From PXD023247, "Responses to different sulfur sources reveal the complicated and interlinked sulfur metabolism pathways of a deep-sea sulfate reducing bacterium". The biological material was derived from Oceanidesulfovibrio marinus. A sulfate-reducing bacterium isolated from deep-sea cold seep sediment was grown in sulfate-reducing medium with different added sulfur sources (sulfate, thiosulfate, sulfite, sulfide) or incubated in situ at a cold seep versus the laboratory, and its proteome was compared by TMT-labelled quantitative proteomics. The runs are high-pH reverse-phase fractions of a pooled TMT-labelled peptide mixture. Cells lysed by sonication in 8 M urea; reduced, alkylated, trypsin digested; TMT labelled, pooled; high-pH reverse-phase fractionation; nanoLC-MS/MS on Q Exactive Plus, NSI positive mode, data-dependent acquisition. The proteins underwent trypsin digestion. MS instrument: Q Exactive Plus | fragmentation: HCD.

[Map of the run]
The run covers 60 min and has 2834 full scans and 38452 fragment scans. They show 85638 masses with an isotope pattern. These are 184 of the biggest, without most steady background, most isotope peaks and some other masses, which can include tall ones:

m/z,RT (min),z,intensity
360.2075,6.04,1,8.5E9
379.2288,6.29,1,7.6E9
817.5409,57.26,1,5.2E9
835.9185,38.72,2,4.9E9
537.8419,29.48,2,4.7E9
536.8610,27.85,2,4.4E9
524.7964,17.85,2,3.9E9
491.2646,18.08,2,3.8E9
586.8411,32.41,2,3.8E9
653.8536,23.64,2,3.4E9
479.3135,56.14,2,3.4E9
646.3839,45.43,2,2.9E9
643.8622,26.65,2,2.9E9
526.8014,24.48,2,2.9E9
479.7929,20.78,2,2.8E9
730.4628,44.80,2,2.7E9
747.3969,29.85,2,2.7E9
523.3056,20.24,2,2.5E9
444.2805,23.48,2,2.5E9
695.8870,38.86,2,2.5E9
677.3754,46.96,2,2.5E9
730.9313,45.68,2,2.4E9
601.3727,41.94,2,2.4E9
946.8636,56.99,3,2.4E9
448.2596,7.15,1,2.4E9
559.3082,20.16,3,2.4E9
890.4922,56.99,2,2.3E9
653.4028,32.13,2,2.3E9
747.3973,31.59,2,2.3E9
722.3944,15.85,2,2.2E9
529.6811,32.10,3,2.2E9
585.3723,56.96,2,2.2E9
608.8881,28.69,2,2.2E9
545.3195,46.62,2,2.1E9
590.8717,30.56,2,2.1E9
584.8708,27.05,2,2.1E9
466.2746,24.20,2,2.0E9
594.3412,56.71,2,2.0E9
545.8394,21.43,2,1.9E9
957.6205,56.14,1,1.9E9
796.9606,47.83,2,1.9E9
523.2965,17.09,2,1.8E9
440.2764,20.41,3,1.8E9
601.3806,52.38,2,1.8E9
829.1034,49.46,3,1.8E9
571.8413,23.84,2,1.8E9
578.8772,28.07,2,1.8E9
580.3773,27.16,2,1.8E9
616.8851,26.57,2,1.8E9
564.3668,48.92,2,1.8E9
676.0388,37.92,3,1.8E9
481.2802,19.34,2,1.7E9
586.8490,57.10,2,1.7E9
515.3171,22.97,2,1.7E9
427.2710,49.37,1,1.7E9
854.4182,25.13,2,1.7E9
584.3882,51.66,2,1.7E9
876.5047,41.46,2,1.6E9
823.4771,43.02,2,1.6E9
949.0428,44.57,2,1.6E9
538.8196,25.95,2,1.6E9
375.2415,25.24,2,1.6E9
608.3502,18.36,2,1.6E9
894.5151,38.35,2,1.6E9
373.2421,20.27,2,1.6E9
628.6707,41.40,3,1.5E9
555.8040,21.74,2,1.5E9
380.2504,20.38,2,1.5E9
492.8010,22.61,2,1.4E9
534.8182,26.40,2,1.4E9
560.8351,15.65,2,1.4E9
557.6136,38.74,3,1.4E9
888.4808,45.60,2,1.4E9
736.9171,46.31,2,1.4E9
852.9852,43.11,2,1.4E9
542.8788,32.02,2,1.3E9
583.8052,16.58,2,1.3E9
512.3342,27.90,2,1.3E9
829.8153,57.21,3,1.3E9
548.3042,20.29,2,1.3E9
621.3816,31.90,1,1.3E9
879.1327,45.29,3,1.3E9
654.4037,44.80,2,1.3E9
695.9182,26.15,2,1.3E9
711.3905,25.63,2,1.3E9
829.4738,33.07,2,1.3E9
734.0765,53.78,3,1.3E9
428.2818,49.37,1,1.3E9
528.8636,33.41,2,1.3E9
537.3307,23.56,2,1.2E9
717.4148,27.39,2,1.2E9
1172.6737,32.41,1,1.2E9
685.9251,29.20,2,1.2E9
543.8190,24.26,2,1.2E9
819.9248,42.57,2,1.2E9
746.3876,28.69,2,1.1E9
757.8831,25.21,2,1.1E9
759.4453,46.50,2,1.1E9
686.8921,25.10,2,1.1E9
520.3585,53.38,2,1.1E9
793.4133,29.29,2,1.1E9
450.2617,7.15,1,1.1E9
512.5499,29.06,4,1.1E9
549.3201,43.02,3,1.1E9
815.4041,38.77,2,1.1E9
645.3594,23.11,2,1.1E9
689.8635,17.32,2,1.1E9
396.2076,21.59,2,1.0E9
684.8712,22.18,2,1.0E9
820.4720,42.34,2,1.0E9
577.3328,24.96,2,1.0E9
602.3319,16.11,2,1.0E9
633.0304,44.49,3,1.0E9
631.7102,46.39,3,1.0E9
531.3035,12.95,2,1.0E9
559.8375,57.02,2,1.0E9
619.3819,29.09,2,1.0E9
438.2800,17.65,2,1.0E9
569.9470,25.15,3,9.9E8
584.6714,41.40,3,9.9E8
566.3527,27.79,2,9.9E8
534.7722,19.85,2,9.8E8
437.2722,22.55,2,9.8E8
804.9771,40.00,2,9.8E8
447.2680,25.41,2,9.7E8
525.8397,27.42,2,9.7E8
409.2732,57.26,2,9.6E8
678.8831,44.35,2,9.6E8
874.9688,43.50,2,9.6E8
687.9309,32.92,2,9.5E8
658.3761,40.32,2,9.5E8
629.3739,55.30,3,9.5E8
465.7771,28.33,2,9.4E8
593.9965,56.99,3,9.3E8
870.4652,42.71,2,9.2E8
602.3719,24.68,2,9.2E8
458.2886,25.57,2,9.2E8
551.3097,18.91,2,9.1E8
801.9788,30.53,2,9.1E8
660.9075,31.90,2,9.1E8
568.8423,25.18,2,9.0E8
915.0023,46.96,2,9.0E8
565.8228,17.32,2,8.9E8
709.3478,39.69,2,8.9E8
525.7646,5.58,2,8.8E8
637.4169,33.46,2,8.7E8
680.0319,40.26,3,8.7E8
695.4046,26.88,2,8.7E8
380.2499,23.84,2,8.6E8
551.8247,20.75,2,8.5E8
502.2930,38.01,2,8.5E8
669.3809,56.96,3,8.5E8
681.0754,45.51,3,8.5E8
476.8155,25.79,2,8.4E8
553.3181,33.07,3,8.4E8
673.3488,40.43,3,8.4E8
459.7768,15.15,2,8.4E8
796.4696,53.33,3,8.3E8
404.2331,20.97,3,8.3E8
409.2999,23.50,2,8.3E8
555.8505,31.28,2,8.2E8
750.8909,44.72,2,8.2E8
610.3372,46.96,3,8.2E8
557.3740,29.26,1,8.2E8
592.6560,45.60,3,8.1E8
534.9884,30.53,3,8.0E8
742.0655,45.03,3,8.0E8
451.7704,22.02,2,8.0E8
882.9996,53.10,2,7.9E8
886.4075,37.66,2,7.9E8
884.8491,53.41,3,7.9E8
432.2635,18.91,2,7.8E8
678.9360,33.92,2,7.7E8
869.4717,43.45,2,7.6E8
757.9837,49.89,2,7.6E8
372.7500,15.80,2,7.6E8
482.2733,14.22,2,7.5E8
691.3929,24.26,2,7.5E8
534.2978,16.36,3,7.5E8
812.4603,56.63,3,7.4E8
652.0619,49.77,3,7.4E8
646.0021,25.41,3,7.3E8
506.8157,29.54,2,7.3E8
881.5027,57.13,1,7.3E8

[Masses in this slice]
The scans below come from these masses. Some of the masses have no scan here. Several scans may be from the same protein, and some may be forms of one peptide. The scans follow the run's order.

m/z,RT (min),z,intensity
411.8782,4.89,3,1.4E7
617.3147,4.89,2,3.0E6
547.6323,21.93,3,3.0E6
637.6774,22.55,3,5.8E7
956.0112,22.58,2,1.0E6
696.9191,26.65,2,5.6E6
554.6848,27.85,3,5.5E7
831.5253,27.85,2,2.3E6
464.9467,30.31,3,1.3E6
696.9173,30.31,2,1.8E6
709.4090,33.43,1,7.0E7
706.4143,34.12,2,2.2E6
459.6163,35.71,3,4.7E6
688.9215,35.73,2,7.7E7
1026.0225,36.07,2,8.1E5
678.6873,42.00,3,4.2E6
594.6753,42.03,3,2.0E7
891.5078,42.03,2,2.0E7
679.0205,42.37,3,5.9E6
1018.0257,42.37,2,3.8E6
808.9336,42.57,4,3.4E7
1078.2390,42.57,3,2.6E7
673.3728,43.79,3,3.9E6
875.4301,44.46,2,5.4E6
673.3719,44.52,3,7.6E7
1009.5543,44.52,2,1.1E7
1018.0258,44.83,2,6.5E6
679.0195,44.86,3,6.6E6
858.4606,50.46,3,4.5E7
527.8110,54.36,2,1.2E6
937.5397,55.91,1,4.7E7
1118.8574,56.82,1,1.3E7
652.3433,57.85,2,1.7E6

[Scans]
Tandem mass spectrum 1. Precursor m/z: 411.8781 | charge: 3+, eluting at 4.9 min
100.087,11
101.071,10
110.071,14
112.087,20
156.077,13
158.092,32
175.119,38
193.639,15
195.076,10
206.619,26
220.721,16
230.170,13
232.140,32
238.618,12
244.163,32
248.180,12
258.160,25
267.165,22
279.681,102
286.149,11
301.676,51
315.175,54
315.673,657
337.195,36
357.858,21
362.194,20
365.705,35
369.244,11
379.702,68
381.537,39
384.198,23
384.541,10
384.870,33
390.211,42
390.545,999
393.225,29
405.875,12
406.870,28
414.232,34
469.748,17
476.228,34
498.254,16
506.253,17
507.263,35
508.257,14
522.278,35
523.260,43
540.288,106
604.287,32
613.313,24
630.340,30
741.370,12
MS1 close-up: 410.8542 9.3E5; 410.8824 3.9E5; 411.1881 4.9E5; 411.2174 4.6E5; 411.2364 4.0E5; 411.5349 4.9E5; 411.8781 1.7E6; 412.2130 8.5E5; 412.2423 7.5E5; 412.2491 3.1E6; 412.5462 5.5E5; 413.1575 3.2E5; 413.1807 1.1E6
Possible sequences:
- (tmt)-REDQPM(ox)GR	99%
Protein: Insulinase family protein (E8L03_07705, A0ABX6NDZ7)
Fragment assignments:
- precursor-CH4SO^3, 390.545
- b3^2, 315.673
- y5-CH4SO, 540.288
- b4^2, 379.702
- y3-CH4SO, 315.175
- y1, 175.119
- y4, 476.228
- y2, 232.140
- y5, 604.287
- y1-NH3, 158.092
- b3, 630.340
- y4-CH4SO^2, 206.619
- b2^2, 258.160
- b3-NH3, 613.313
- immonium R-NH3, 112.087
- b1^2, 193.639
- intact tag, 230.170
- precursor-H2O^3, 405.875
- y4^2, 238.618
- b4-NH3, 741.370
- immonium Q, 101.071

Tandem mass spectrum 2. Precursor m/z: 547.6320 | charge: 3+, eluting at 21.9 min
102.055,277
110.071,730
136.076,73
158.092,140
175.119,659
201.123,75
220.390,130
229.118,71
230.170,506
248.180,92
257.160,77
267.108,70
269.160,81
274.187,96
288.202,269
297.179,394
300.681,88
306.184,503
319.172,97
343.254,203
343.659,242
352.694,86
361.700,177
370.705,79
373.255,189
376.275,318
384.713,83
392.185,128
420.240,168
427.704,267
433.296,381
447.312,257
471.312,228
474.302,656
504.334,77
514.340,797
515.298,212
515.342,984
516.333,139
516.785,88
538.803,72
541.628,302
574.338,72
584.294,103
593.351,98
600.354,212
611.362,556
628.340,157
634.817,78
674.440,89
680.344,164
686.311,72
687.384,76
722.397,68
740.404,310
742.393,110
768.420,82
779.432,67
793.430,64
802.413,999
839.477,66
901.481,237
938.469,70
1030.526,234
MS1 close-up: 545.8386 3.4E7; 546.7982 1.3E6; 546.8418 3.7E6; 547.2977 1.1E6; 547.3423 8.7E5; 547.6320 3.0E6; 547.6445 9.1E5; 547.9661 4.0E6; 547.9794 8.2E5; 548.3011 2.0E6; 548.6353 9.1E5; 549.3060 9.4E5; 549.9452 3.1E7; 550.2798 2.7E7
Possible sequences:
- (tmt)-IQESDVEHTVVR	99%
Protein: Insulinase family protein (E8L03_07705, A0ABX6NDZ7)
Fragment assignments:
- b5, 802.413
- immonium H, 110.071
- y1, 175.119
- y4, 474.302
- y5, 611.362
- intact tag, 230.170
- y5^2, 306.184
- y5-H2O^2, 297.179
- y6, 740.404
- precursor-H2O^3, 541.628
- immonium E, 102.055
- b6, 901.481
- b7, 1030.526
- b2, 471.312
- b3, 600.354
- b1, 343.254
- y3, 373.255
- y6-H2O^2, 361.700
- y7^2, 420.240
- y1-NH3, 158.092
- b8^2, 584.294
- y5-H2O, 593.351
- y2, 274.187
- y6^2, 370.705
- b9^2, 634.817
- y2-NH3, 257.160
- b4, 687.384
- int. TV, 201.123
- int. VE, 229.118
- int. EH, 267.108
- y6-H2O, 722.397
- y7, 839.477

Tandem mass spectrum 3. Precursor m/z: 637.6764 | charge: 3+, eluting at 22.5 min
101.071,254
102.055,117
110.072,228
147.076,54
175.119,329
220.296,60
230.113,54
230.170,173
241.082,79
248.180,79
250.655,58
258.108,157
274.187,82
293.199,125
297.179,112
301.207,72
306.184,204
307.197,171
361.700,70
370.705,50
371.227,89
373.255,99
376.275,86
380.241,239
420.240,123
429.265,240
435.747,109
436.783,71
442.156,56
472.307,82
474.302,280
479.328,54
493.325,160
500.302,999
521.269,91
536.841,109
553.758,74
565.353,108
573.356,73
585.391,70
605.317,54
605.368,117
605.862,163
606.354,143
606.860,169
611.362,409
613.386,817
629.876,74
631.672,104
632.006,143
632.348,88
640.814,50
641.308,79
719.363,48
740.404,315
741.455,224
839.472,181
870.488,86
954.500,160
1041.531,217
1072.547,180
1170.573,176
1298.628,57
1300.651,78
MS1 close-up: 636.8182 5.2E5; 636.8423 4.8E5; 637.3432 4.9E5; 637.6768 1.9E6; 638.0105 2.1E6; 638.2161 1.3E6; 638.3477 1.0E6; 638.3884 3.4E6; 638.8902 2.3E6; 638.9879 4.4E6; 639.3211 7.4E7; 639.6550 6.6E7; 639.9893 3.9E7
Relative to scan 2, the neutral mass is about 270.13 Da heavier. The peaks in common include scan 2's y3, y4, y5, y5^2, y6, y6^2, y7 and y7^2. Moved by the same mass, divided by the ion's charge: that scan's b1 to 613.386 (b4 here), b3 to 870.488 (b6 here), b5 to 1072.547 (b8 here), b7 to 1300.651 (b10 here), b8^2 to 719.363 (b11^2 here).
Possible sequences:
- (tmt)-AQAIQESDVEHTVVR	99%
Protein: Insulinase family protein (E8L03_07705, A0ABX6NDZ7)
Fragment assignments:
- b3, 500.302
- b4, 613.386
- y5, 611.362
- y1, 175.119
- y6, 740.404
- y4, 474.302
- immonium Q, 101.071
- b2, 429.265
- immonium H, 110.072
- y9, 1041.531
- y5^2, 306.184
- y7, 839.472
- b8, 1072.547
- y10, 1170.573
- intact tag, 230.170
- y8, 954.500
- int. QE, 258.108
- precursor-NH3^3, 632.006
- y7^2, 420.240
- immonium E, 102.055
- y5-H2O^2, 297.179
- precursor-H2O^3, 631.672
- y3, 373.255
- y9^2, 521.269
- b6, 870.488
- a3, 472.307
- y2, 274.187
- y11-NH3^2, 641.308
- b10, 1300.651
- b1, 301.207
- y6-H2O^2, 361.700
- a4, 585.391
- y11, 1298.628
- int. QE-CO, 230.113
- y6^2, 370.705
- y11-H2O^2, 640.814
- b11^2, 719.363

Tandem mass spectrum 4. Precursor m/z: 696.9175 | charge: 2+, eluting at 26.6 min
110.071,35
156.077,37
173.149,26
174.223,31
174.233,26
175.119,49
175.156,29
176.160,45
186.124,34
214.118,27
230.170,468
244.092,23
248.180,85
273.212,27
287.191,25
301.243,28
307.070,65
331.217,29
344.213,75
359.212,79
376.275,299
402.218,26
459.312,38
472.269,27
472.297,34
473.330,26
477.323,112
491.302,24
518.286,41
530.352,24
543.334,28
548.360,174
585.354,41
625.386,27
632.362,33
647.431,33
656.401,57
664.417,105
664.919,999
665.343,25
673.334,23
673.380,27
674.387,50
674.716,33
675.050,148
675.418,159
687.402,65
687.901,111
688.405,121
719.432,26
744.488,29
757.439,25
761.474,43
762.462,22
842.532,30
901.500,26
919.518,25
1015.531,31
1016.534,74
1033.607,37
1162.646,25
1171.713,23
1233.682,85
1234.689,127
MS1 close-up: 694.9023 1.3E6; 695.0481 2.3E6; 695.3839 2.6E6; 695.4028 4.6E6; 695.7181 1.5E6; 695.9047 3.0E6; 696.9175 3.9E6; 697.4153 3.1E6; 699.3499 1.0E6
Possible sequences:
- (tmt)-NQLATIM(ox)K(tmt)	99%
Protein: Insulinase family protein (E8L03_07705, A0ABX6NDZ7)
Fragment assignments:
- precursor-CH4SO^2, 664.919
- intact tag, 230.170
- y1, 376.275
- precursor-NH3^2, 688.405
- b1, 344.213
- b3, 585.354
- y2-CH4SO, 459.312
- b2, 472.269
- y4-H2O, 719.432
- b5, 757.439

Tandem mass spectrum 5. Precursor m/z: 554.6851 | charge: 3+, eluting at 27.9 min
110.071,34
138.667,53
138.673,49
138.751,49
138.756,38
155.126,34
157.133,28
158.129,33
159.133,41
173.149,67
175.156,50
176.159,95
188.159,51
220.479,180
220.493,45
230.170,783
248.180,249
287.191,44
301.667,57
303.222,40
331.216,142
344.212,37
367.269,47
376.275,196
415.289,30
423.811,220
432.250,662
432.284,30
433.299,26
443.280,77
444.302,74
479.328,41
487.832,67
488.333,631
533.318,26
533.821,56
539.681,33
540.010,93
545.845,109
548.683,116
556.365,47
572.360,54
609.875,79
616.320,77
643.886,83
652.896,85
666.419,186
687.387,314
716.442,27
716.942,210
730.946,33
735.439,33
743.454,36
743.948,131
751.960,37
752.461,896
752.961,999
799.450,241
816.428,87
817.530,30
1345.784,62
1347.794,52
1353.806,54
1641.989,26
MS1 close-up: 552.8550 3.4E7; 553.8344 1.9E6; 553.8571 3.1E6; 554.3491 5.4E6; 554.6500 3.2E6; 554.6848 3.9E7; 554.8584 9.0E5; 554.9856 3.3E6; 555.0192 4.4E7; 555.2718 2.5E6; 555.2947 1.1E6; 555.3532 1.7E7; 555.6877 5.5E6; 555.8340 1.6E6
Possible sequences:
- (tmt)-TLQDELK(tmt)K(tmt)	99%
Protein: Alanine--tRNA ligase (alaS, A0ABX6NMT4)
Fragment assignments:
- intact tag, 230.170
- y4^2, 488.333
- b4, 687.387
- y3^2, 423.811
- y1, 376.275
- y7^2, 666.419
- b1, 331.216
- precursor-H2O^3, 548.683
- y5^2, 545.845
- b5, 816.428
- b7^2, 643.886
- y6^2, 609.875
- b2, 444.302
- b3, 572.360
- y2^2, 367.269
- y4-H2O^2, 479.328
- a1, 303.222

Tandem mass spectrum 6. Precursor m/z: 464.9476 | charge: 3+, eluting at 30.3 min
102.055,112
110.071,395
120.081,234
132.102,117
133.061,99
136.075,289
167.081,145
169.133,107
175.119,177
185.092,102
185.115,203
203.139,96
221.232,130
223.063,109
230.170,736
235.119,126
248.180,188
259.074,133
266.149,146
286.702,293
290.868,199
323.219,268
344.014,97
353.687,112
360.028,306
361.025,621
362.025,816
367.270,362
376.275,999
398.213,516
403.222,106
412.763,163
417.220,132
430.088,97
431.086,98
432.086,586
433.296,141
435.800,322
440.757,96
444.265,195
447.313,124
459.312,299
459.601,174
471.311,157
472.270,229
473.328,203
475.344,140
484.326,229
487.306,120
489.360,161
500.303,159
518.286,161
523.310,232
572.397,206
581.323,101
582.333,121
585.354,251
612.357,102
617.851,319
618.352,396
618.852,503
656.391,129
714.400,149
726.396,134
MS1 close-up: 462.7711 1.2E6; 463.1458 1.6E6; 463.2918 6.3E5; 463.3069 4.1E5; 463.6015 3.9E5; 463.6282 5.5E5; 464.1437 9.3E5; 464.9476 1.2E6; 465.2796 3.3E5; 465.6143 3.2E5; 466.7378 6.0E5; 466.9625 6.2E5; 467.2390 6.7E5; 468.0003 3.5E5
The same neutral mass as scan 4, at another charge, but 4 min later. Shared peaks include that scan's b2, b3 and y1.
Possible sequences:
- (tmt)-NQLATIM(ox)K(tmt)	90%
Protein: Insulinase family protein (E8L03_07705, A0ABX6NDZ7)
Fragment assignments:
- y1, 376.275
- intact tag, 230.170
- y2-CH4SO, 459.312
- b3, 585.354
- y2, 523.310
- b2, 472.270
- y3-CH4SO, 572.397
- b4, 656.391

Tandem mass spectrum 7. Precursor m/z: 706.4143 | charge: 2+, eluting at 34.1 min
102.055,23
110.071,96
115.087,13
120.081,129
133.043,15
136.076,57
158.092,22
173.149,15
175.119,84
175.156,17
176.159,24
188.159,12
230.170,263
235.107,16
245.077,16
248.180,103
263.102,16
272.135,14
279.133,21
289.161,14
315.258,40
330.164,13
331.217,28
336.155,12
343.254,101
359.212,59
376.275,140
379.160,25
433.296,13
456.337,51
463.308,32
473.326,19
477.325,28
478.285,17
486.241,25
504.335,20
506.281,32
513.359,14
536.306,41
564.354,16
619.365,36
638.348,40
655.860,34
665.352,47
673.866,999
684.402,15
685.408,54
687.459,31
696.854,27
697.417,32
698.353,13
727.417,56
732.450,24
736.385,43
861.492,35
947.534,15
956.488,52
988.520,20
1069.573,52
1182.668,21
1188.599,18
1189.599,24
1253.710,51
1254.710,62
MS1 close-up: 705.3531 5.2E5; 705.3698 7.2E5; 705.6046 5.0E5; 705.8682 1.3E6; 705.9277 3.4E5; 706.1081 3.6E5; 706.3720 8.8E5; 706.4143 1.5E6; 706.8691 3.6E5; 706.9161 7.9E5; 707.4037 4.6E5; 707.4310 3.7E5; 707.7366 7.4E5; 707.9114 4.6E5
Possible sequences:
- (tmt)-LLGGDYTSK(tmt)	99%
Protein: Insulinase family protein (E8L03_07705, A0ABX6NDZ7)
Fragment assignments:
- intact tag, 230.170
- y1, 376.275
- b1, 343.254
- immonium Y, 136.076
- y4, 727.417
- b5, 685.408
- y7, 956.488
- y8, 1069.573
- b2, 456.337
- a1, 315.258
- y2, 463.308
- y3, 564.354
- b3, 513.359

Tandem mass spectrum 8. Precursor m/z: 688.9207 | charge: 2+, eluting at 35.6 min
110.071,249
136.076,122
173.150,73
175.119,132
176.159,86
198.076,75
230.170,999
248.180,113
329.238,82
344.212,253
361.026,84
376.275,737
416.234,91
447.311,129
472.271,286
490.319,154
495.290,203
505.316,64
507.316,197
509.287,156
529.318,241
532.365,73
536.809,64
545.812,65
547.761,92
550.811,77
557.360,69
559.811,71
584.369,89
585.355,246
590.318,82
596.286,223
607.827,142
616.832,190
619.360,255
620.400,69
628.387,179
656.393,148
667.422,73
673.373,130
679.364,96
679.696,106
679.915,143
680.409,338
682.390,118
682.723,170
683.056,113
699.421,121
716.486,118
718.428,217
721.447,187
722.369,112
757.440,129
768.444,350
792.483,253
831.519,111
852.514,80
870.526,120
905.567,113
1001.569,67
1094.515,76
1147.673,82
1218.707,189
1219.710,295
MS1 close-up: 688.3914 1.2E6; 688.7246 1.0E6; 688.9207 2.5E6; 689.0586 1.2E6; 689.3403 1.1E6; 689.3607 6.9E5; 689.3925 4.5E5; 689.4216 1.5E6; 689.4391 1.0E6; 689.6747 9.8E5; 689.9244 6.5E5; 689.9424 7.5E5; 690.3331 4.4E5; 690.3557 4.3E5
Compared with scan 4, this peptide measures about 15.99 Da lighter. Recurring here: scan 4's b1, b2, b3, b5 and y1.
Possible sequences:
- (tmt)-NQLATIMK(tmt)	99%
Protein: Insulinase family protein (E8L03_07705, A0ABX6NDZ7)
Fragment assignments:
- intact tag, 230.170
- y1, 376.275
- precursor-NH3^2, 680.409
- b2, 472.271
- b1, 344.212
- y5, 792.483
- b3, 585.355
- y2, 507.316
- y4, 721.447
- b4, 656.393
- precursor-H2O^2, 679.915
- b5, 757.440
- b6, 870.526
- y6, 905.567
- b6-H2O, 852.514
- y3, 620.400
- a3, 557.360
- b7, 1001.569

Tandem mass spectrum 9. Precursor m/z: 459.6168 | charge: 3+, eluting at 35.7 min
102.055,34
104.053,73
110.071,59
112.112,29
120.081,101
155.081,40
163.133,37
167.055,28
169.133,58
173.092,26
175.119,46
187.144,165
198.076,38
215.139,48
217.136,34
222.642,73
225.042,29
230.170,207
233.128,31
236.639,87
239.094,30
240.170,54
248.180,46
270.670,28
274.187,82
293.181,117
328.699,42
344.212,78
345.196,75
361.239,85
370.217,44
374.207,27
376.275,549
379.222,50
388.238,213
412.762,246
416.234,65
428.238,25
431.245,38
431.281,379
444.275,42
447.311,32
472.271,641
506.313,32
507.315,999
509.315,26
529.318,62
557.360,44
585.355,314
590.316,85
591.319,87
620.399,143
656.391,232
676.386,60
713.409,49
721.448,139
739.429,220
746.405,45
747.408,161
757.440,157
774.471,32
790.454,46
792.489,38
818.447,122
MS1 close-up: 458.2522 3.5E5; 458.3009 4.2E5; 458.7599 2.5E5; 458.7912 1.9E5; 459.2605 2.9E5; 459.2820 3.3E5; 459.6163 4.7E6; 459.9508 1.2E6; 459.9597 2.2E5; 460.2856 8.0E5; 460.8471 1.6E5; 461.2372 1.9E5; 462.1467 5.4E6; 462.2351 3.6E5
Same neutral mass as scan 8, in a different charge state and at about the same time. Shared peaks include scan 8's b3, b4, b5, y1, y2, y3, y4 and y5.
Possible sequences:
- (tmt)-NQLATIMK(tmt)	99%
Protein: Insulinase family protein (E8L03_07705, A0ABX6NDZ7)
Fragment assignments:
- y2, 507.315
- b2, 472.271
- y1, 376.275
- b3, 585.355
- b4, 656.391
- b5-H2O, 739.429
- intact tag, 230.170
- int. TI-CO, 187.144
- b5, 757.440
- y3, 620.399
- y4, 721.448
- b1, 344.212
- immonium M, 104.053
- int. TI, 215.139
- a3, 557.360
- a2, 444.275
- int. AT-H2O, 155.081
- y5, 792.489
- y5-H2O, 774.471
- int. AT, 173.092

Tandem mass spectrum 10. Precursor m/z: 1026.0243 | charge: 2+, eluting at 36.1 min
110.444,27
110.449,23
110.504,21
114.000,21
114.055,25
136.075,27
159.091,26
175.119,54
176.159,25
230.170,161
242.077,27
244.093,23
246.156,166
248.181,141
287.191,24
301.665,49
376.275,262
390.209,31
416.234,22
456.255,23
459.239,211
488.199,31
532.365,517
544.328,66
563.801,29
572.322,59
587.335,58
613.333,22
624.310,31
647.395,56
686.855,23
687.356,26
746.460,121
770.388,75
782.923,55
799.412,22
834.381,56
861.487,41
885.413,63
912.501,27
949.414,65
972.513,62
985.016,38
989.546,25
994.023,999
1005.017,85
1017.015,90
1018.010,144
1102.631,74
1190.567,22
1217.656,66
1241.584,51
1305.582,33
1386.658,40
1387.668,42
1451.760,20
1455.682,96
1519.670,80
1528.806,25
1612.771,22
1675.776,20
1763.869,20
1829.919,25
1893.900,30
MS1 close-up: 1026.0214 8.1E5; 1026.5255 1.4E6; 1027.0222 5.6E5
Possible sequences:
- (tmt)-GGDIM(ox)DDLQDVN(deam)GVK(tmt)	99%
Protein: Alanine--tRNA ligase (alaS, A0ABX6NMT4)
Fragment assignments:
- precursor-CH4SO^2, 994.023
- y3, 532.365
- y1, 376.275
- b3, 459.239
- intact tag, 230.170
- y5, 746.460
- b12-CH4SO, 1455.682
- precursor-H2O^2, 1017.015
- b12, 1519.670
- b6-CH4SO, 770.388
- y8, 1102.631
- y9, 1217.656
- a4, 544.328
- b7, 949.414
- b7-CH4SO, 885.413
- y7-NH3, 972.513
- b4, 572.322
- b6, 834.381
- y4, 647.395
- b10-CH4SO, 1241.584
- y6, 861.487
- b10, 1305.582
- y12-CH4SO, 1528.806
- y7, 989.546
- b1, 287.191
- b14, 1675.776

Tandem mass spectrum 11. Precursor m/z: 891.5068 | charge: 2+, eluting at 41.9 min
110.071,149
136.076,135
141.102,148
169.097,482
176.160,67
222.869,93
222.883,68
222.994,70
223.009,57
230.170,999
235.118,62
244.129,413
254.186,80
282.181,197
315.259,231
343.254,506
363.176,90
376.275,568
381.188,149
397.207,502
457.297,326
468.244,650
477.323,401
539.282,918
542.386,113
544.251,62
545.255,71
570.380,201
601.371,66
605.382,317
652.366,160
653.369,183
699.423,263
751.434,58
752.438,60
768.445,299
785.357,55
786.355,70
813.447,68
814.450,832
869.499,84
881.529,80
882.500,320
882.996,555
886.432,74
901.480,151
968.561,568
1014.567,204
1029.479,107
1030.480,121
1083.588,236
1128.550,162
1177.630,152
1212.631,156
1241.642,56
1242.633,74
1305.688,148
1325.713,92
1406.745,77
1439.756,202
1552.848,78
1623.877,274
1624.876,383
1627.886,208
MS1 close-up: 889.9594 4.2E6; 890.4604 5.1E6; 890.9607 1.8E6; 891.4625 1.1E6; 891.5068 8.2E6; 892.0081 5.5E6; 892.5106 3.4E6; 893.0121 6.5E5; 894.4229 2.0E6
Possible sequences:
- (tmt)-LNLEDSLYQTK(tmt)	99%
Protein: Insulinase family protein (E8L03_07705, A0ABX6NDZ7)
Fragment assignments:
- intact tag, 230.170
- b5, 814.450
- y6, 968.561
- y1, 376.275
- precursor-NH3^2, 882.996
- b1, 343.254
- y2, 477.323
- b2, 457.297
- precursor-H2O^2, 882.500
- y3, 605.382
- y4, 768.445
- b4, 699.423
- y7, 1083.588
- a1, 315.259
- b7, 1014.567
- y10, 1439.756
- b3, 570.380
- y8, 1212.631
- b8, 1177.630
- b6, 901.480
- b9, 1305.688
- immonium Y, 136.076
- a3, 542.386
- y9, 1325.713
- y5, 881.529
- b10, 1406.745

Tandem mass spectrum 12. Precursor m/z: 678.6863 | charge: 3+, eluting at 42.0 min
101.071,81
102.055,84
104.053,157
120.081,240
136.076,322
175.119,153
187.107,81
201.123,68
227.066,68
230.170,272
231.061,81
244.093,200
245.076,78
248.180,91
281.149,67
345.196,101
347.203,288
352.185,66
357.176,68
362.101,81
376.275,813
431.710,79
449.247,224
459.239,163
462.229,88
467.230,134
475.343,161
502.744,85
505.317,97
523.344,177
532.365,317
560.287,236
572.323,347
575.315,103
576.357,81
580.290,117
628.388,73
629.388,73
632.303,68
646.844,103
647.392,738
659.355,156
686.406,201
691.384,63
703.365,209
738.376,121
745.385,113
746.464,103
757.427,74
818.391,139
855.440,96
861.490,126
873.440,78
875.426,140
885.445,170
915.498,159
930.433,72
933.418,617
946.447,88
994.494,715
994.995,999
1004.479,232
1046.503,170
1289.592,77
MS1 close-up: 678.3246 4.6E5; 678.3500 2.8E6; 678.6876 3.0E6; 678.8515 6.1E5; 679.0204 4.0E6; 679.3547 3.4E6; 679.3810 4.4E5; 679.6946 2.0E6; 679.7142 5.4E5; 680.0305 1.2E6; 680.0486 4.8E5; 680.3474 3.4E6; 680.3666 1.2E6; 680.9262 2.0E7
Against scan 10, the neutral mass is about 17.00 Da lighter. Recurring here: scan 10's b3, b4, y1 and y3.
Possible sequences:
- (tmt)-GGDIMDDLQDVNGVK(tmt)	90%
Protein: Alanine--tRNA ligase (alaS, A0ABX6NMT4)
Fragment assignments:
- y1, 376.275
- b7, 933.418
- b4, 572.323
- y3, 532.365
- intact tag, 230.170
- b5, 703.365
- b8, 1046.503
- b3, 459.239
- y2, 475.343
- immonium M, 104.053
- b6, 818.391
- int. MDD, 362.101
- immonium Q, 101.071
- b10, 1289.592
- int. DLQ, 357.176

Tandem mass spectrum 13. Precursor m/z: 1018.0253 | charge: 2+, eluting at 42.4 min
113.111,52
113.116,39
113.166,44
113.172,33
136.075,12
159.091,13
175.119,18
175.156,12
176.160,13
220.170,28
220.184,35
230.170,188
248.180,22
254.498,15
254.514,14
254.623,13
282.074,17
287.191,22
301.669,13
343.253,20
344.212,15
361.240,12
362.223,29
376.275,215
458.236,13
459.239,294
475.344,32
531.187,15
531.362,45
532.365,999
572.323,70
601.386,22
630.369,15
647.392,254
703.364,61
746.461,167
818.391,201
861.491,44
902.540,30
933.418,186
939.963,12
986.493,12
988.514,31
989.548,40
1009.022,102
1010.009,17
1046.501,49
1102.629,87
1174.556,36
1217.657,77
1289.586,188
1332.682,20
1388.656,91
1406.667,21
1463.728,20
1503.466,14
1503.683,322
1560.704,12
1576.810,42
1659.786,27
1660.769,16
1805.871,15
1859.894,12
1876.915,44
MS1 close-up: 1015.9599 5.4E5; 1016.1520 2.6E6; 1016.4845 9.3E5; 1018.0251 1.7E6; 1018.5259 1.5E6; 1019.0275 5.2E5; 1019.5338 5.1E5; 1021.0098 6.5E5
Compared with scan 12, this peptide measures about 1.00 Da heavier. Recurring here: scan 12's b5, b6, b7, b8, b10, y1, y2 and y3.
Possible sequences:
- (tmt)-GGDIMDDLQDVN(deam)GVK(tmt)	99%
Protein: Alanine--tRNA ligase (alaS, A0ABX6NMT4)
Fragment assignments:
- y3, 532.365
- b12, 1503.683
- b3, 459.239
- y4, 647.392
- y1, 376.275
- b6, 818.391
- intact tag, 230.170
- b10, 1289.586
- b7, 933.418
- y5, 746.461
- precursor-H2O^2, 1009.022
- b11, 1388.656
- y8, 1102.629
- y9, 1217.657
- b4, 572.323
- b5, 703.364
- b8, 1046.501
- y6, 861.491
- y12, 1576.810
- y7, 989.548
- b9, 1174.556
- y2, 475.344
- b14, 1659.786
- b1, 287.191
- y11, 1463.728
- y10, 1332.682
- y4-NH3, 630.369
- b2, 344.212
- b13, 1560.704

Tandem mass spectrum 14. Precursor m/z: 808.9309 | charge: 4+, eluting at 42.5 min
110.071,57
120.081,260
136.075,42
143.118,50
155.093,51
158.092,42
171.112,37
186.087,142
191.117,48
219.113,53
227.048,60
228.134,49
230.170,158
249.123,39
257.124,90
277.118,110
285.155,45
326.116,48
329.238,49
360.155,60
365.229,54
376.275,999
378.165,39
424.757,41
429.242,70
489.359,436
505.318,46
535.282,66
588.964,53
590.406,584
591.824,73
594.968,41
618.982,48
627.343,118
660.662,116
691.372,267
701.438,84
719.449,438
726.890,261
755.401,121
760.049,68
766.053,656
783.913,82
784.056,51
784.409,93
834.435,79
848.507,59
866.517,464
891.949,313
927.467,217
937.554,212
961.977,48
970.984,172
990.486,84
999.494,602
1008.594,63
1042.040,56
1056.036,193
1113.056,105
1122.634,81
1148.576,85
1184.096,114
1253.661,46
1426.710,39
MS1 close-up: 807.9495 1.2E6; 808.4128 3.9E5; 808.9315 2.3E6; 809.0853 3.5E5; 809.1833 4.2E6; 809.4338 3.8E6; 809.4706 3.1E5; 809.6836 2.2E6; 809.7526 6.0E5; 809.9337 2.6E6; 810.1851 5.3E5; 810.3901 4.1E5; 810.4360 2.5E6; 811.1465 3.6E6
Possible sequences:
- (tmt)-VGGSGGGRPDLAQAGGTDASGINAAFETLK(tmt)	99%
Protein: Alanine--tRNA ligase (alaS, A0ABX6NMT4)
Fragment assignments:
- y1, 376.275
- b21^2, 999.494
- y3, 590.406
- y5, 866.517
- y4, 719.449
- y2, 489.359
- b18^2, 891.949
- b13^2, 691.372
- b14^2, 726.890
- immonium F, 120.081
- b19^2, 927.467
- y6, 937.554
- b22^2, 1056.036
- b20^2, 970.984
- intact tag, 230.170
- int. NA, 186.087
- b15^2, 755.401
- b12^2, 627.343
- b25^2, 1184.096
- int. FE, 277.118
- b23^2, 1113.056
- b16^2 13C, 784.409
- int. QAG, 257.124
- b24^2, 1148.576
- y4-H2O, 701.438
- b21-H2O^2, 990.486
- b16^2, 783.913
- y8, 1122.634
- b17^2, 834.435
- b11^2, 591.824
- b8^2, 429.242
- b10^2, 535.282
- y7, 1008.594
- int. FET-H2O, 360.155
- y5-H2O, 848.507
- int. AF, 219.113
- int. GI-CO, 143.118
- int. IN, 228.134
- b1, 329.238
- int. AF-CO, 191.117
- b20-H2O^2, 961.977
- int. GIN, 285.155
- int. NA-CO, 158.092
- y5-H2O^2, 424.757
- int. FE-CO, 249.123
- int. FET, 378.165
- int. GI, 171.112

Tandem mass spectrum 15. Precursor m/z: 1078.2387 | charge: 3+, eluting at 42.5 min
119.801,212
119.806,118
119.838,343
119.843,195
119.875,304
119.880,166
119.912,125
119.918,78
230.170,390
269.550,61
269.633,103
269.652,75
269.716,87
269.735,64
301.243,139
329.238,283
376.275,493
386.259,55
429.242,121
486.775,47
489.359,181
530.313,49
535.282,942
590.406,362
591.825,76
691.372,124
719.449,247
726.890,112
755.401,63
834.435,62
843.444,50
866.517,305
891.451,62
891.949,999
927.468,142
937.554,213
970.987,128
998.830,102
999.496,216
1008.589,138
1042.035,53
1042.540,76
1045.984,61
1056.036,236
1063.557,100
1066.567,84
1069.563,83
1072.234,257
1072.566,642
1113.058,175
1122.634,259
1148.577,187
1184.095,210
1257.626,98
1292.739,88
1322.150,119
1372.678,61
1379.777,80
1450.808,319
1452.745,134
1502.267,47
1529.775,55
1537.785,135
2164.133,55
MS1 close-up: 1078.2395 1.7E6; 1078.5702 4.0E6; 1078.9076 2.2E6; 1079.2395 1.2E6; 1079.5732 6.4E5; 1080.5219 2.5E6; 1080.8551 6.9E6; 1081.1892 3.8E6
The same neutral mass as scan 14, in a different charge state and at about the same time. The peaks in common include that scan's y1, y2, y3, y4, y5, y6, y7 and y8.
Possible sequences:
- (tmt)-VGGSGGGRPDLAQAGGTDASGINAAFETLK(tmt)	99%
Protein: Alanine--tRNA ligase (alaS, A0ABX6NMT4)
Fragment assignments:
- b18^2, 891.949
- b10^2, 535.282
- precursor-NH3^3, 1072.566
- y1, 376.275
- intact tag, 230.170
- y3, 590.406
- y12, 1450.808
- y5, 866.517
- b1, 329.238
- y8, 1122.634
- precursor-H2O^3, 1072.234
- y4, 719.449
- b22^2, 1056.036
- b21^2, 999.496
- y6, 937.554
- b25^2, 1184.095
- b24^2, 1148.577
- y2, 489.359
- b23^2, 1113.058
- b19^2, 927.468
- a1, 301.243
- y7, 1008.589
- y29^2, 1452.745
- b20^2, 970.987
- b13^2, 691.372
- b8^2, 429.242
- b27^2, 1322.150
- b14^2, 726.890
- b26^2, 1257.626
- y10, 1292.739
- b10, 1069.563
- y11, 1379.777
- b11^2, 591.825
- b15^2, 755.401
- b17^2, 834.435
- b28^2, 1372.678
- b2, 386.259
- y20, 2164.133
- b4, 530.313

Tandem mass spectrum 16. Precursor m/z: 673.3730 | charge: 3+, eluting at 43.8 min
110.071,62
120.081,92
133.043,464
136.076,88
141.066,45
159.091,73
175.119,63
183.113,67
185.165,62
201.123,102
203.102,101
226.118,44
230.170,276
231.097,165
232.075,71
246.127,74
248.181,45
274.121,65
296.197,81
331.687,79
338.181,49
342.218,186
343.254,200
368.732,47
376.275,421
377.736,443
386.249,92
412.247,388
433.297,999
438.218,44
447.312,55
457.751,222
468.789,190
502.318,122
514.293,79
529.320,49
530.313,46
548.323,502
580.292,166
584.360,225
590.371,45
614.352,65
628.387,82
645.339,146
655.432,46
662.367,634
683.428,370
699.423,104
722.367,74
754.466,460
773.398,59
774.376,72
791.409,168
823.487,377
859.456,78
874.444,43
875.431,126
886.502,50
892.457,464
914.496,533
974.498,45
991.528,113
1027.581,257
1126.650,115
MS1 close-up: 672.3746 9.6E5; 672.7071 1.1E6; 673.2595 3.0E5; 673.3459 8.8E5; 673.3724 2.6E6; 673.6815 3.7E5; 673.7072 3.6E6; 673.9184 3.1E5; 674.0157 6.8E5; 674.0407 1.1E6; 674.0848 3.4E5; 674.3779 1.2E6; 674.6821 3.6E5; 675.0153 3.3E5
Possible sequences:
- (tmt)-LPSGVAC(cam)LVTENDGK(tmt)	99%
Protein: Alanine--tRNA ligase (alaS, A0ABX6NMT4)
Fragment assignments:
- y2, 433.297
- y4, 662.367
- b7, 914.496
- y3, 548.323
- y6, 892.457
- immonium C(cam), 133.043
- b6, 754.466
- y1, 376.275
- b5, 683.428
- intact tag, 230.170
- b8, 1027.581
- b4, 584.360
- b1, 343.254
- y5, 791.409
- int. TE, 231.097
- y4-NH3, 645.339
- y6-NH3, 875.431
- b9, 1126.650
- y7, 991.528
- int. VT, 201.123
- int. TE-CO, 203.102
- y4^2, 331.687
- int. C(cam)L-CO, 246.127
- y5-NH3, 774.376
- int. AC(cam), 232.075
- int. VT-H2O, 183.113
- int. C(cam)L, 274.121
- y5-H2O, 773.398
- a7, 886.502
- y3-H2O, 530.313
- a5, 655.432
- y7-NH3, 974.498
- y6-NH3^2, 438.218
- y6-H2O, 874.444

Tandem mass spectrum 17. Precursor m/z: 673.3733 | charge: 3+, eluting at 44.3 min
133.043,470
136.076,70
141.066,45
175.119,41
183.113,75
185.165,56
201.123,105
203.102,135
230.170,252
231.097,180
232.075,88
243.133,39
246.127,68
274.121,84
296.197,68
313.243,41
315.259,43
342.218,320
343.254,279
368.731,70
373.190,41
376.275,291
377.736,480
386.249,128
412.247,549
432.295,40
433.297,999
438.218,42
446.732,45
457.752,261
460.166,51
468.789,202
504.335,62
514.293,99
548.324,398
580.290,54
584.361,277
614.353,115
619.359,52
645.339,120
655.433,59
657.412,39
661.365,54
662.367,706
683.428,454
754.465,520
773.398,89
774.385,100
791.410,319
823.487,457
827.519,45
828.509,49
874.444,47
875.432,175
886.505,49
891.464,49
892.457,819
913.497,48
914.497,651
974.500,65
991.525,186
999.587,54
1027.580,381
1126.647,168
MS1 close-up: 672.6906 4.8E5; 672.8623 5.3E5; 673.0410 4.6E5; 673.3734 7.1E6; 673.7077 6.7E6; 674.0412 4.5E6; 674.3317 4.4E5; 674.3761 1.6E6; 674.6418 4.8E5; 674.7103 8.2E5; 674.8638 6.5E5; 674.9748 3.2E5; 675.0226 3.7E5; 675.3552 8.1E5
Same precursor as scan 16. The peaks in common include scan 16's b9, y1, y2, y3, y4, y5, y6 and y7.
Possible sequences:
- (tmt)-LPSGVAC(cam)LVTENDGK(tmt)	99%
Protein: Alanine--tRNA ligase (alaS, A0ABX6NMT4)
Fragment assignments:
- y2, 433.297
- y6, 892.457
- y4, 662.367
- b7, 914.497
- b6, 754.465
- immonium C(cam), 133.043
- b5, 683.428
- y3, 548.324
- b8, 1027.580
- y5, 791.410
- y1, 376.275
- b1, 343.254
- b4, 584.361
- intact tag, 230.170
- y7, 991.525
- int. TE, 231.097
- y6-NH3, 875.432
- b9, 1126.647
- int. TE-CO, 203.102
- y4-NH3, 645.339
- int. VT, 201.123
- y5-NH3, 774.385
- y5-H2O, 773.398
- int. AC(cam), 232.075
- int. C(cam)L, 274.121
- int. VT-H2O, 183.113
- int. C(cam)L-CO, 246.127
- y7-NH3, 974.500
- a5, 655.433
- a8, 999.587
- int. TEND, 460.166
- a7, 886.505
- y6-H2O, 874.444
- y6^2, 446.732
- a1, 315.259
- y6-NH3^2, 438.218
- int. C(cam)LV, 373.190

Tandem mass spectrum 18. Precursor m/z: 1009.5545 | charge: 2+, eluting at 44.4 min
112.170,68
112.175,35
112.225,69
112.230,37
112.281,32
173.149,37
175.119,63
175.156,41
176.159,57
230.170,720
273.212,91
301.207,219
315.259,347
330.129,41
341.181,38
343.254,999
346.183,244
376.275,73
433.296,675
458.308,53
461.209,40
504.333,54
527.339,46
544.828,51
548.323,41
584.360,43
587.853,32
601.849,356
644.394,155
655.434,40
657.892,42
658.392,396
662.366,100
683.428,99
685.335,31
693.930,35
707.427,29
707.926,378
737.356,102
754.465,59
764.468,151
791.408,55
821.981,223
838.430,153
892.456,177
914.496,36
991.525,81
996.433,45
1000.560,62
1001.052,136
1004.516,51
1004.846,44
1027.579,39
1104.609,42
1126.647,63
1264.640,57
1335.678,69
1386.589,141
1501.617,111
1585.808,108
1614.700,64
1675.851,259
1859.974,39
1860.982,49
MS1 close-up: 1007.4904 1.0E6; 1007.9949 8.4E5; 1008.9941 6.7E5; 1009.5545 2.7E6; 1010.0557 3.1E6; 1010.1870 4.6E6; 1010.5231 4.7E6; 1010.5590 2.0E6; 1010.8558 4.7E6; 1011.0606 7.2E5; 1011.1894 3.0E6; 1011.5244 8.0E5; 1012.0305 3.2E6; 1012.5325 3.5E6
Same neutral mass as scan 16, at another charge. Recurring here: scan 16's b9, y1, y2, y3, y4, y5, y6 and y7.
Possible sequences:
- (tmt)-LPSGVAC(cam)LVTENDGK(tmt)	99%
Protein: Alanine--tRNA ligase (alaS, A0ABX6NMT4)
Fragment assignments:
- b1, 343.254
- intact tag, 230.170
- y2, 433.296
- a1, 315.259
- y14, 1675.851
- y6, 892.456
- y14^2, 838.430
- b13, 1585.808
- y4, 662.366
- b5, 683.428
- y7, 991.525
- y1, 376.275
- y10, 1335.678
- b9, 1126.647
- b6, 754.465
- y9, 1264.640
- y5, 791.408
- b3, 527.339
- b4, 584.360
- y8, 1104.609
- y3, 548.323
- a5, 655.434
- b8, 1027.579
- int. PSGV, 341.181
- b7, 914.496

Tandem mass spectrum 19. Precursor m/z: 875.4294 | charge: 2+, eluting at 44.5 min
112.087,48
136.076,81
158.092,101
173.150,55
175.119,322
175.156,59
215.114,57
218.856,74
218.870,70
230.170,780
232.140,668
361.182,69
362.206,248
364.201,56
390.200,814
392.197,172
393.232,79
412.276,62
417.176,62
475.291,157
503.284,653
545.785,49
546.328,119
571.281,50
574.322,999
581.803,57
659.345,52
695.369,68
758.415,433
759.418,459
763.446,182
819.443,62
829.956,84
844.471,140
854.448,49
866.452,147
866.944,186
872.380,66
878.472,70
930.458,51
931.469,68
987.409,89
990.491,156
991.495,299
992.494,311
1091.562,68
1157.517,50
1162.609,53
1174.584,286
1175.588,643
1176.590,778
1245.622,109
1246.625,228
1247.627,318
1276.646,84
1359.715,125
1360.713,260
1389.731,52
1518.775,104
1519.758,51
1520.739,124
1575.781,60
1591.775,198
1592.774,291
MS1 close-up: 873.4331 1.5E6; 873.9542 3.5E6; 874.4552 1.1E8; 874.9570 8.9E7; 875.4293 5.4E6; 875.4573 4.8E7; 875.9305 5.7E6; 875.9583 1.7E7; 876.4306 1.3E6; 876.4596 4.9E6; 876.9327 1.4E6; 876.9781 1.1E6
Possible sequences:
- (tmt)-YC(cam)GFDDGIYAALR	90%
Protein: Phosphomannomutase/phosphoglucomutase (E8L03_08310, A0ABX6NEE6)
Fragment assignments:
- intact tag, 230.170
- y1, 175.119
- y7, 763.446
- y1-NH3, 158.092
- b6, 987.409
- immonium Y, 136.076
- b1, 393.232
- y8, 878.472
- b5, 872.380
- b8, 1157.517
- immonium R-NH3, 112.087
Probably co-isolated: (tmt)-C(cam)LAPFGDVANLEGR/2 at m/z 874.46, with y2 232.140, y3 361.182, b2 503.284, b3 574.322, y6 659.345, y7 758.415, y9 930.458, b7 990.491, y11 1174.584, y12 1245.622

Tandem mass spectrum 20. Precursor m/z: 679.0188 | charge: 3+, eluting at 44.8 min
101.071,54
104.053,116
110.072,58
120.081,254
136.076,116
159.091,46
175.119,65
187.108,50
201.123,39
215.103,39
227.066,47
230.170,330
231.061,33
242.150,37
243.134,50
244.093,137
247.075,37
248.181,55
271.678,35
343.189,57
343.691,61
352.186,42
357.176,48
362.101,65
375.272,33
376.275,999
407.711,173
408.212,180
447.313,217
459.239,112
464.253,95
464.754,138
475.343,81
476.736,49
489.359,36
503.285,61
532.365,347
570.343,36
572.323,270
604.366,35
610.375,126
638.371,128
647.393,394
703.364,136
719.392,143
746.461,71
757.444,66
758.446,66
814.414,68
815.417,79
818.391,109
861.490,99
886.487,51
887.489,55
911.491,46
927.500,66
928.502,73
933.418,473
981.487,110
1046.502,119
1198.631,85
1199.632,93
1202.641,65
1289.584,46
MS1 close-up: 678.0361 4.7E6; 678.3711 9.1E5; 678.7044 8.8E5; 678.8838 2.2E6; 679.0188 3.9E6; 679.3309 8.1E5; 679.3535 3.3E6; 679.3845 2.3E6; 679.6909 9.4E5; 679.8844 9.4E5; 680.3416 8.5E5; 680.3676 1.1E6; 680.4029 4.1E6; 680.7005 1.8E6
Same neutral mass as scan 13, in a different charge state, but 2 min later. The peaks in common include that scan's b8, b10, y1, y2, y3, y4, y5 and y6.
Possible sequences:
- (tmt)-GGDIMDDLQDVN(deam)GVK(tmt)	99%
Protein: Alanine--tRNA ligase (alaS, A0ABX6NMT4)
Fragment assignments:
- y1, 376.275
- b7, 933.418
- y4, 647.393
- y3, 532.365
- intact tag, 230.170
- b4, 572.323
- int. QD, 244.093
- b5, 703.364
- b8, 1046.502
- immonium M, 104.053
- b3, 459.239
- b6, 818.391
- y6, 861.490
- y2, 475.343
- y5, 746.461
- int. MDD, 362.101
- immonium Q, 101.071
- int. DV-CO, 187.108
- int. DLQ, 357.176
- b10, 1289.584
- int. DV, 215.103
- int. LQ, 242.150
- int. MD, 247.075
- int. DD, 231.061

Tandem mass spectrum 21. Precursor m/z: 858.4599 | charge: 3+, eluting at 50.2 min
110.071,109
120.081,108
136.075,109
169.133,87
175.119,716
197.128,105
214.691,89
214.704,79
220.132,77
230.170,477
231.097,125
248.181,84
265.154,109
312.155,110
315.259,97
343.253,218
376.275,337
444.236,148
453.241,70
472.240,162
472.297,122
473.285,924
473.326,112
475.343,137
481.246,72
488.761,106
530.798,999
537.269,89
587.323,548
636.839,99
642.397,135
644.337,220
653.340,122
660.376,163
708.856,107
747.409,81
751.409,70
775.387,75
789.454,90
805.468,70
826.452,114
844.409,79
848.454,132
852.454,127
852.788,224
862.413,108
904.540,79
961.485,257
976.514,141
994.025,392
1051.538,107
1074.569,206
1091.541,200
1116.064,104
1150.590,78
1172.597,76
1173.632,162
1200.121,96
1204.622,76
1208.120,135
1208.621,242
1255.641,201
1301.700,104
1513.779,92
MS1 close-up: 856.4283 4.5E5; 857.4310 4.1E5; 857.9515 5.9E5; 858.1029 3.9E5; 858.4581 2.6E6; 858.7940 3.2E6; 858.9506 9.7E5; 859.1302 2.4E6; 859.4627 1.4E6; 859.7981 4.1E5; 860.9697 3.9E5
Possible sequences:
- (tmt)-LEN(deam)GMSVLVQPDDRFPLASVR	99%
Protein: Insulinase family protein (E8L03_07705, A0ABX6NDZ7)
Fragment assignments:
- y9^2, 530.798
- y8^2, 473.285
- y1, 175.119
- b3, 587.323
- intact tag, 230.170
- y18^2, 994.025
- b7, 961.485
- precursor-NH3^3, 852.788
- b4, 644.337
- b1, 343.253
- b8, 1074.569
- y11-NH3, 1255.641
- b9, 1173.632
- y6, 642.397
- precursor-H2O^3, 852.454
- b2, 472.297
- b6, 862.413
- immonium F, 120.081
- y19^2, 1051.538
- y20^2, 1116.064
- b10, 1301.700
- y11^2, 636.839
- a1, 315.259
- b20^2, 1200.121
- b12, 1513.779
- y7, 789.454
- b6-H2O, 844.409
- b19^2, 1150.590
- b5, 775.387

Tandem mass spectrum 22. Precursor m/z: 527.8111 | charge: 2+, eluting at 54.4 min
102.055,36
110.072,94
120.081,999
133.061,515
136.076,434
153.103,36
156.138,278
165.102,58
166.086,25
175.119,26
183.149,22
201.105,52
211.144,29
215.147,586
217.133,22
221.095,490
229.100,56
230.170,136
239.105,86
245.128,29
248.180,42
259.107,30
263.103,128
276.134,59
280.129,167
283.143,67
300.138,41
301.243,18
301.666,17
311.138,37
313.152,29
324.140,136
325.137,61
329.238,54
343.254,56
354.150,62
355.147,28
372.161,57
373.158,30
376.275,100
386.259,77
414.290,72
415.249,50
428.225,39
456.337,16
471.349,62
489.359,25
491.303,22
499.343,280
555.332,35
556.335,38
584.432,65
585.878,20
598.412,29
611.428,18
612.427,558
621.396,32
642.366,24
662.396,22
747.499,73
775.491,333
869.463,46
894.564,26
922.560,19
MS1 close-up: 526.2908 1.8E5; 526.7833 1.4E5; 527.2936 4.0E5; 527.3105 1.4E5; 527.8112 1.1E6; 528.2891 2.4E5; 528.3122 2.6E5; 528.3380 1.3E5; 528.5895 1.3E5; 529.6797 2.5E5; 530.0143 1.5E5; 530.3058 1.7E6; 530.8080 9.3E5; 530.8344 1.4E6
Possible sequences:
- (tmt)-VGLLYFN	95%
Protein: Insulinase family protein (E8L03_07705, A0ABX6NDZ7)
Fragment assignments:
- immonium F, 120.081
- b4, 612.427
- y1, 133.061
- immonium Y, 136.076
- b5, 775.491
- b3, 499.343
- y2, 280.129
- intact tag, 230.170
- y2-NH3, 263.103
- b2, 386.259
- a5, 747.499
- int. YF-CO, 283.143
- a4, 584.432
- a3, 471.349
- b1, 329.238
- int. YF, 311.138
- a6, 894.564
- b6, 922.560
- a1, 301.243

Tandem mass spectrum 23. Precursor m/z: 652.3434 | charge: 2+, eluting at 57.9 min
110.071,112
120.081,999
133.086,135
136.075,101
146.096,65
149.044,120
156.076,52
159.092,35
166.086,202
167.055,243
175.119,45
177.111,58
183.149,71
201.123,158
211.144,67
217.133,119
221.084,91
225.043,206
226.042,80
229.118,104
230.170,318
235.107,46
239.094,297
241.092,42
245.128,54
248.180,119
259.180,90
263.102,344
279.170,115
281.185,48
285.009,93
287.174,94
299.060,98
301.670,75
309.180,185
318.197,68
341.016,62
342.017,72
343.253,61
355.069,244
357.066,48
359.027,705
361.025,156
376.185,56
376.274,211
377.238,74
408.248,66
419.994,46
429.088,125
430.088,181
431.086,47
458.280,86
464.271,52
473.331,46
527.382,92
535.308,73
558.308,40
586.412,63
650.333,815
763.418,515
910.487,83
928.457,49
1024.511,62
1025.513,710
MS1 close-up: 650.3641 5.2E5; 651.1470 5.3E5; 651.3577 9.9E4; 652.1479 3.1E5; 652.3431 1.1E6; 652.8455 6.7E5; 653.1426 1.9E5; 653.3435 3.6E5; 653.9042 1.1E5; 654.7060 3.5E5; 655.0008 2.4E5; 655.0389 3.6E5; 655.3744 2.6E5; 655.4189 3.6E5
Possible sequences:
- (tmt)-FSADIFDLF	99%
Protein: Insulinase family protein (E8L03_07705, A0ABX6NDZ7)
Fragment assignments:
- immonium F, 120.081
- b4, 650.333
- b7, 1025.513
- b5, 763.418
- intact tag, 230.170
- y1, 166.086
- y2, 279.170
- b6, 910.487
- b1, 377.238
- b3, 535.308
- y3-H2O, 376.185
- b2, 464.271

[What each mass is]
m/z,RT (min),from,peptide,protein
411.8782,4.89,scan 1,(tmt)-REDQPM(ox)GR,Insulinase family protein (A0ABX6NDZ7)
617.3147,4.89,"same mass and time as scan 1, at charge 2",(tmt)-REDQPM(ox)GR,Insulinase family protein (A0ABX6NDZ7)
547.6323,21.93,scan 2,(tmt)-IQESDVEHTVVR,Insulinase family protein (A0ABX6NDZ7)
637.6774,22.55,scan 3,(tmt)-AQAIQESDVEHTVVR,Insulinase family protein (A0ABX6NDZ7)
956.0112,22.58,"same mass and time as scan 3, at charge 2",(tmt)-AQAIQESDVEHTVVR,Insulinase family protein (A0ABX6NDZ7)
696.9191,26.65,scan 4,(tmt)-NQLATIM(ox)K(tmt),Insulinase family protein (A0ABX6NDZ7)
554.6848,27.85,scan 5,(tmt)-TLQDELK(tmt)K(tmt),alaS
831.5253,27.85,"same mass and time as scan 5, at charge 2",(tmt)-TLQDELK(tmt)K(tmt),alaS
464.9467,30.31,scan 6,(tmt)-NQLATIM(ox)K(tmt),Insulinase family protein (A0ABX6NDZ7)
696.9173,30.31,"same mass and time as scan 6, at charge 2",(tmt)-NQLATIM(ox)K(tmt),Insulinase family protein (A0ABX6NDZ7)
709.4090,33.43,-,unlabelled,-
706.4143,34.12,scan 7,(tmt)-LLGGDYTSK(tmt),Insulinase family protein (A0ABX6NDZ7)
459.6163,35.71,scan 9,(tmt)-NQLATIMK(tmt),Insulinase family protein (A0ABX6NDZ7)
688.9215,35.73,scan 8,(tmt)-NQLATIMK(tmt),Insulinase family protein (A0ABX6NDZ7)
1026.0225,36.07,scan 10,(tmt)-GGDIM(ox)DDLQDVN(deam)GVK(tmt),alaS
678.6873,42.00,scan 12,(tmt)-GGDIMDDLQDVNGVK(tmt),alaS
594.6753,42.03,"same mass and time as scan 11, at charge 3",(tmt)-LNLEDSLYQTK(tmt),Insulinase family protein (A0ABX6NDZ7)
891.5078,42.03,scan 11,(tmt)-LNLEDSLYQTK(tmt),Insulinase family protein (A0ABX6NDZ7)
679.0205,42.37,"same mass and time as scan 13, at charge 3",(tmt)-GGDIMDDLQDVN(deam)GVK(tmt),alaS
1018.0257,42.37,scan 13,(tmt)-GGDIMDDLQDVN(deam)GVK(tmt),alaS
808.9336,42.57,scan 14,(tmt)-VGGSGGGRPDLAQAGGTDASGINAAFETLK(tmt),alaS
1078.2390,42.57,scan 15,(tmt)-VGGSGGGRPDLAQAGGTDASGINAAFETLK(tmt),alaS
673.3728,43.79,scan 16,(tmt)-LPSGVAC(cam)LVTENDGK(tmt),alaS
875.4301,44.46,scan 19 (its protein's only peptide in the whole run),(tmt)-YC(cam)GFDDGIYAALR,Phosphomannomutase/phosphoglucomutase (A0ABX6NEE6) (rests on one peptide)
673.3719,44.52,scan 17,(tmt)-LPSGVAC(cam)LVTENDGK(tmt),alaS
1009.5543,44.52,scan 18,(tmt)-LPSGVAC(cam)LVTENDGK(tmt),alaS
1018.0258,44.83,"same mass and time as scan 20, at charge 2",(tmt)-GGDIMDDLQDVN(deam)GVK(tmt),alaS
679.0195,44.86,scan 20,(tmt)-GGDIMDDLQDVN(deam)GVK(tmt),alaS
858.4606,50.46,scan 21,(tmt)-LEN(deam)GMSVLVQPDDRFPLASVR,Insulinase family protein (A0ABX6NDZ7)
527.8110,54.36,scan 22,(tmt)-VGLLYFN,Insulinase family protein (A0ABX6NDZ7)
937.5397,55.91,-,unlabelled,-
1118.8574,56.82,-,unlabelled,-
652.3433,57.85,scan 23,(tmt)-FSADIFDLF,Insulinase family protein (A0ABX6NDZ7)

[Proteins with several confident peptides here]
- Scans 1, 2, 3, 4, 6, 7, 8, 9, 11, 21, 22 and 23: 9 peptides of Insulinase family protein (E8L03_07705, A0ABX6NDZ7). These scans cover residues 25-60, 300-308, 333-339, 376-386, 590-598 and 618-633 of its 901 residues.
- Scans 5, 10, 12, 13, 14, 15, 16, 17, 18 and 20: 4 peptides of Alanine--tRNA ligase (alaS, A0ABX6NMT4). These scans cover residues 746-753, 770-784, 809-823 and 851-880 of its 885 residues.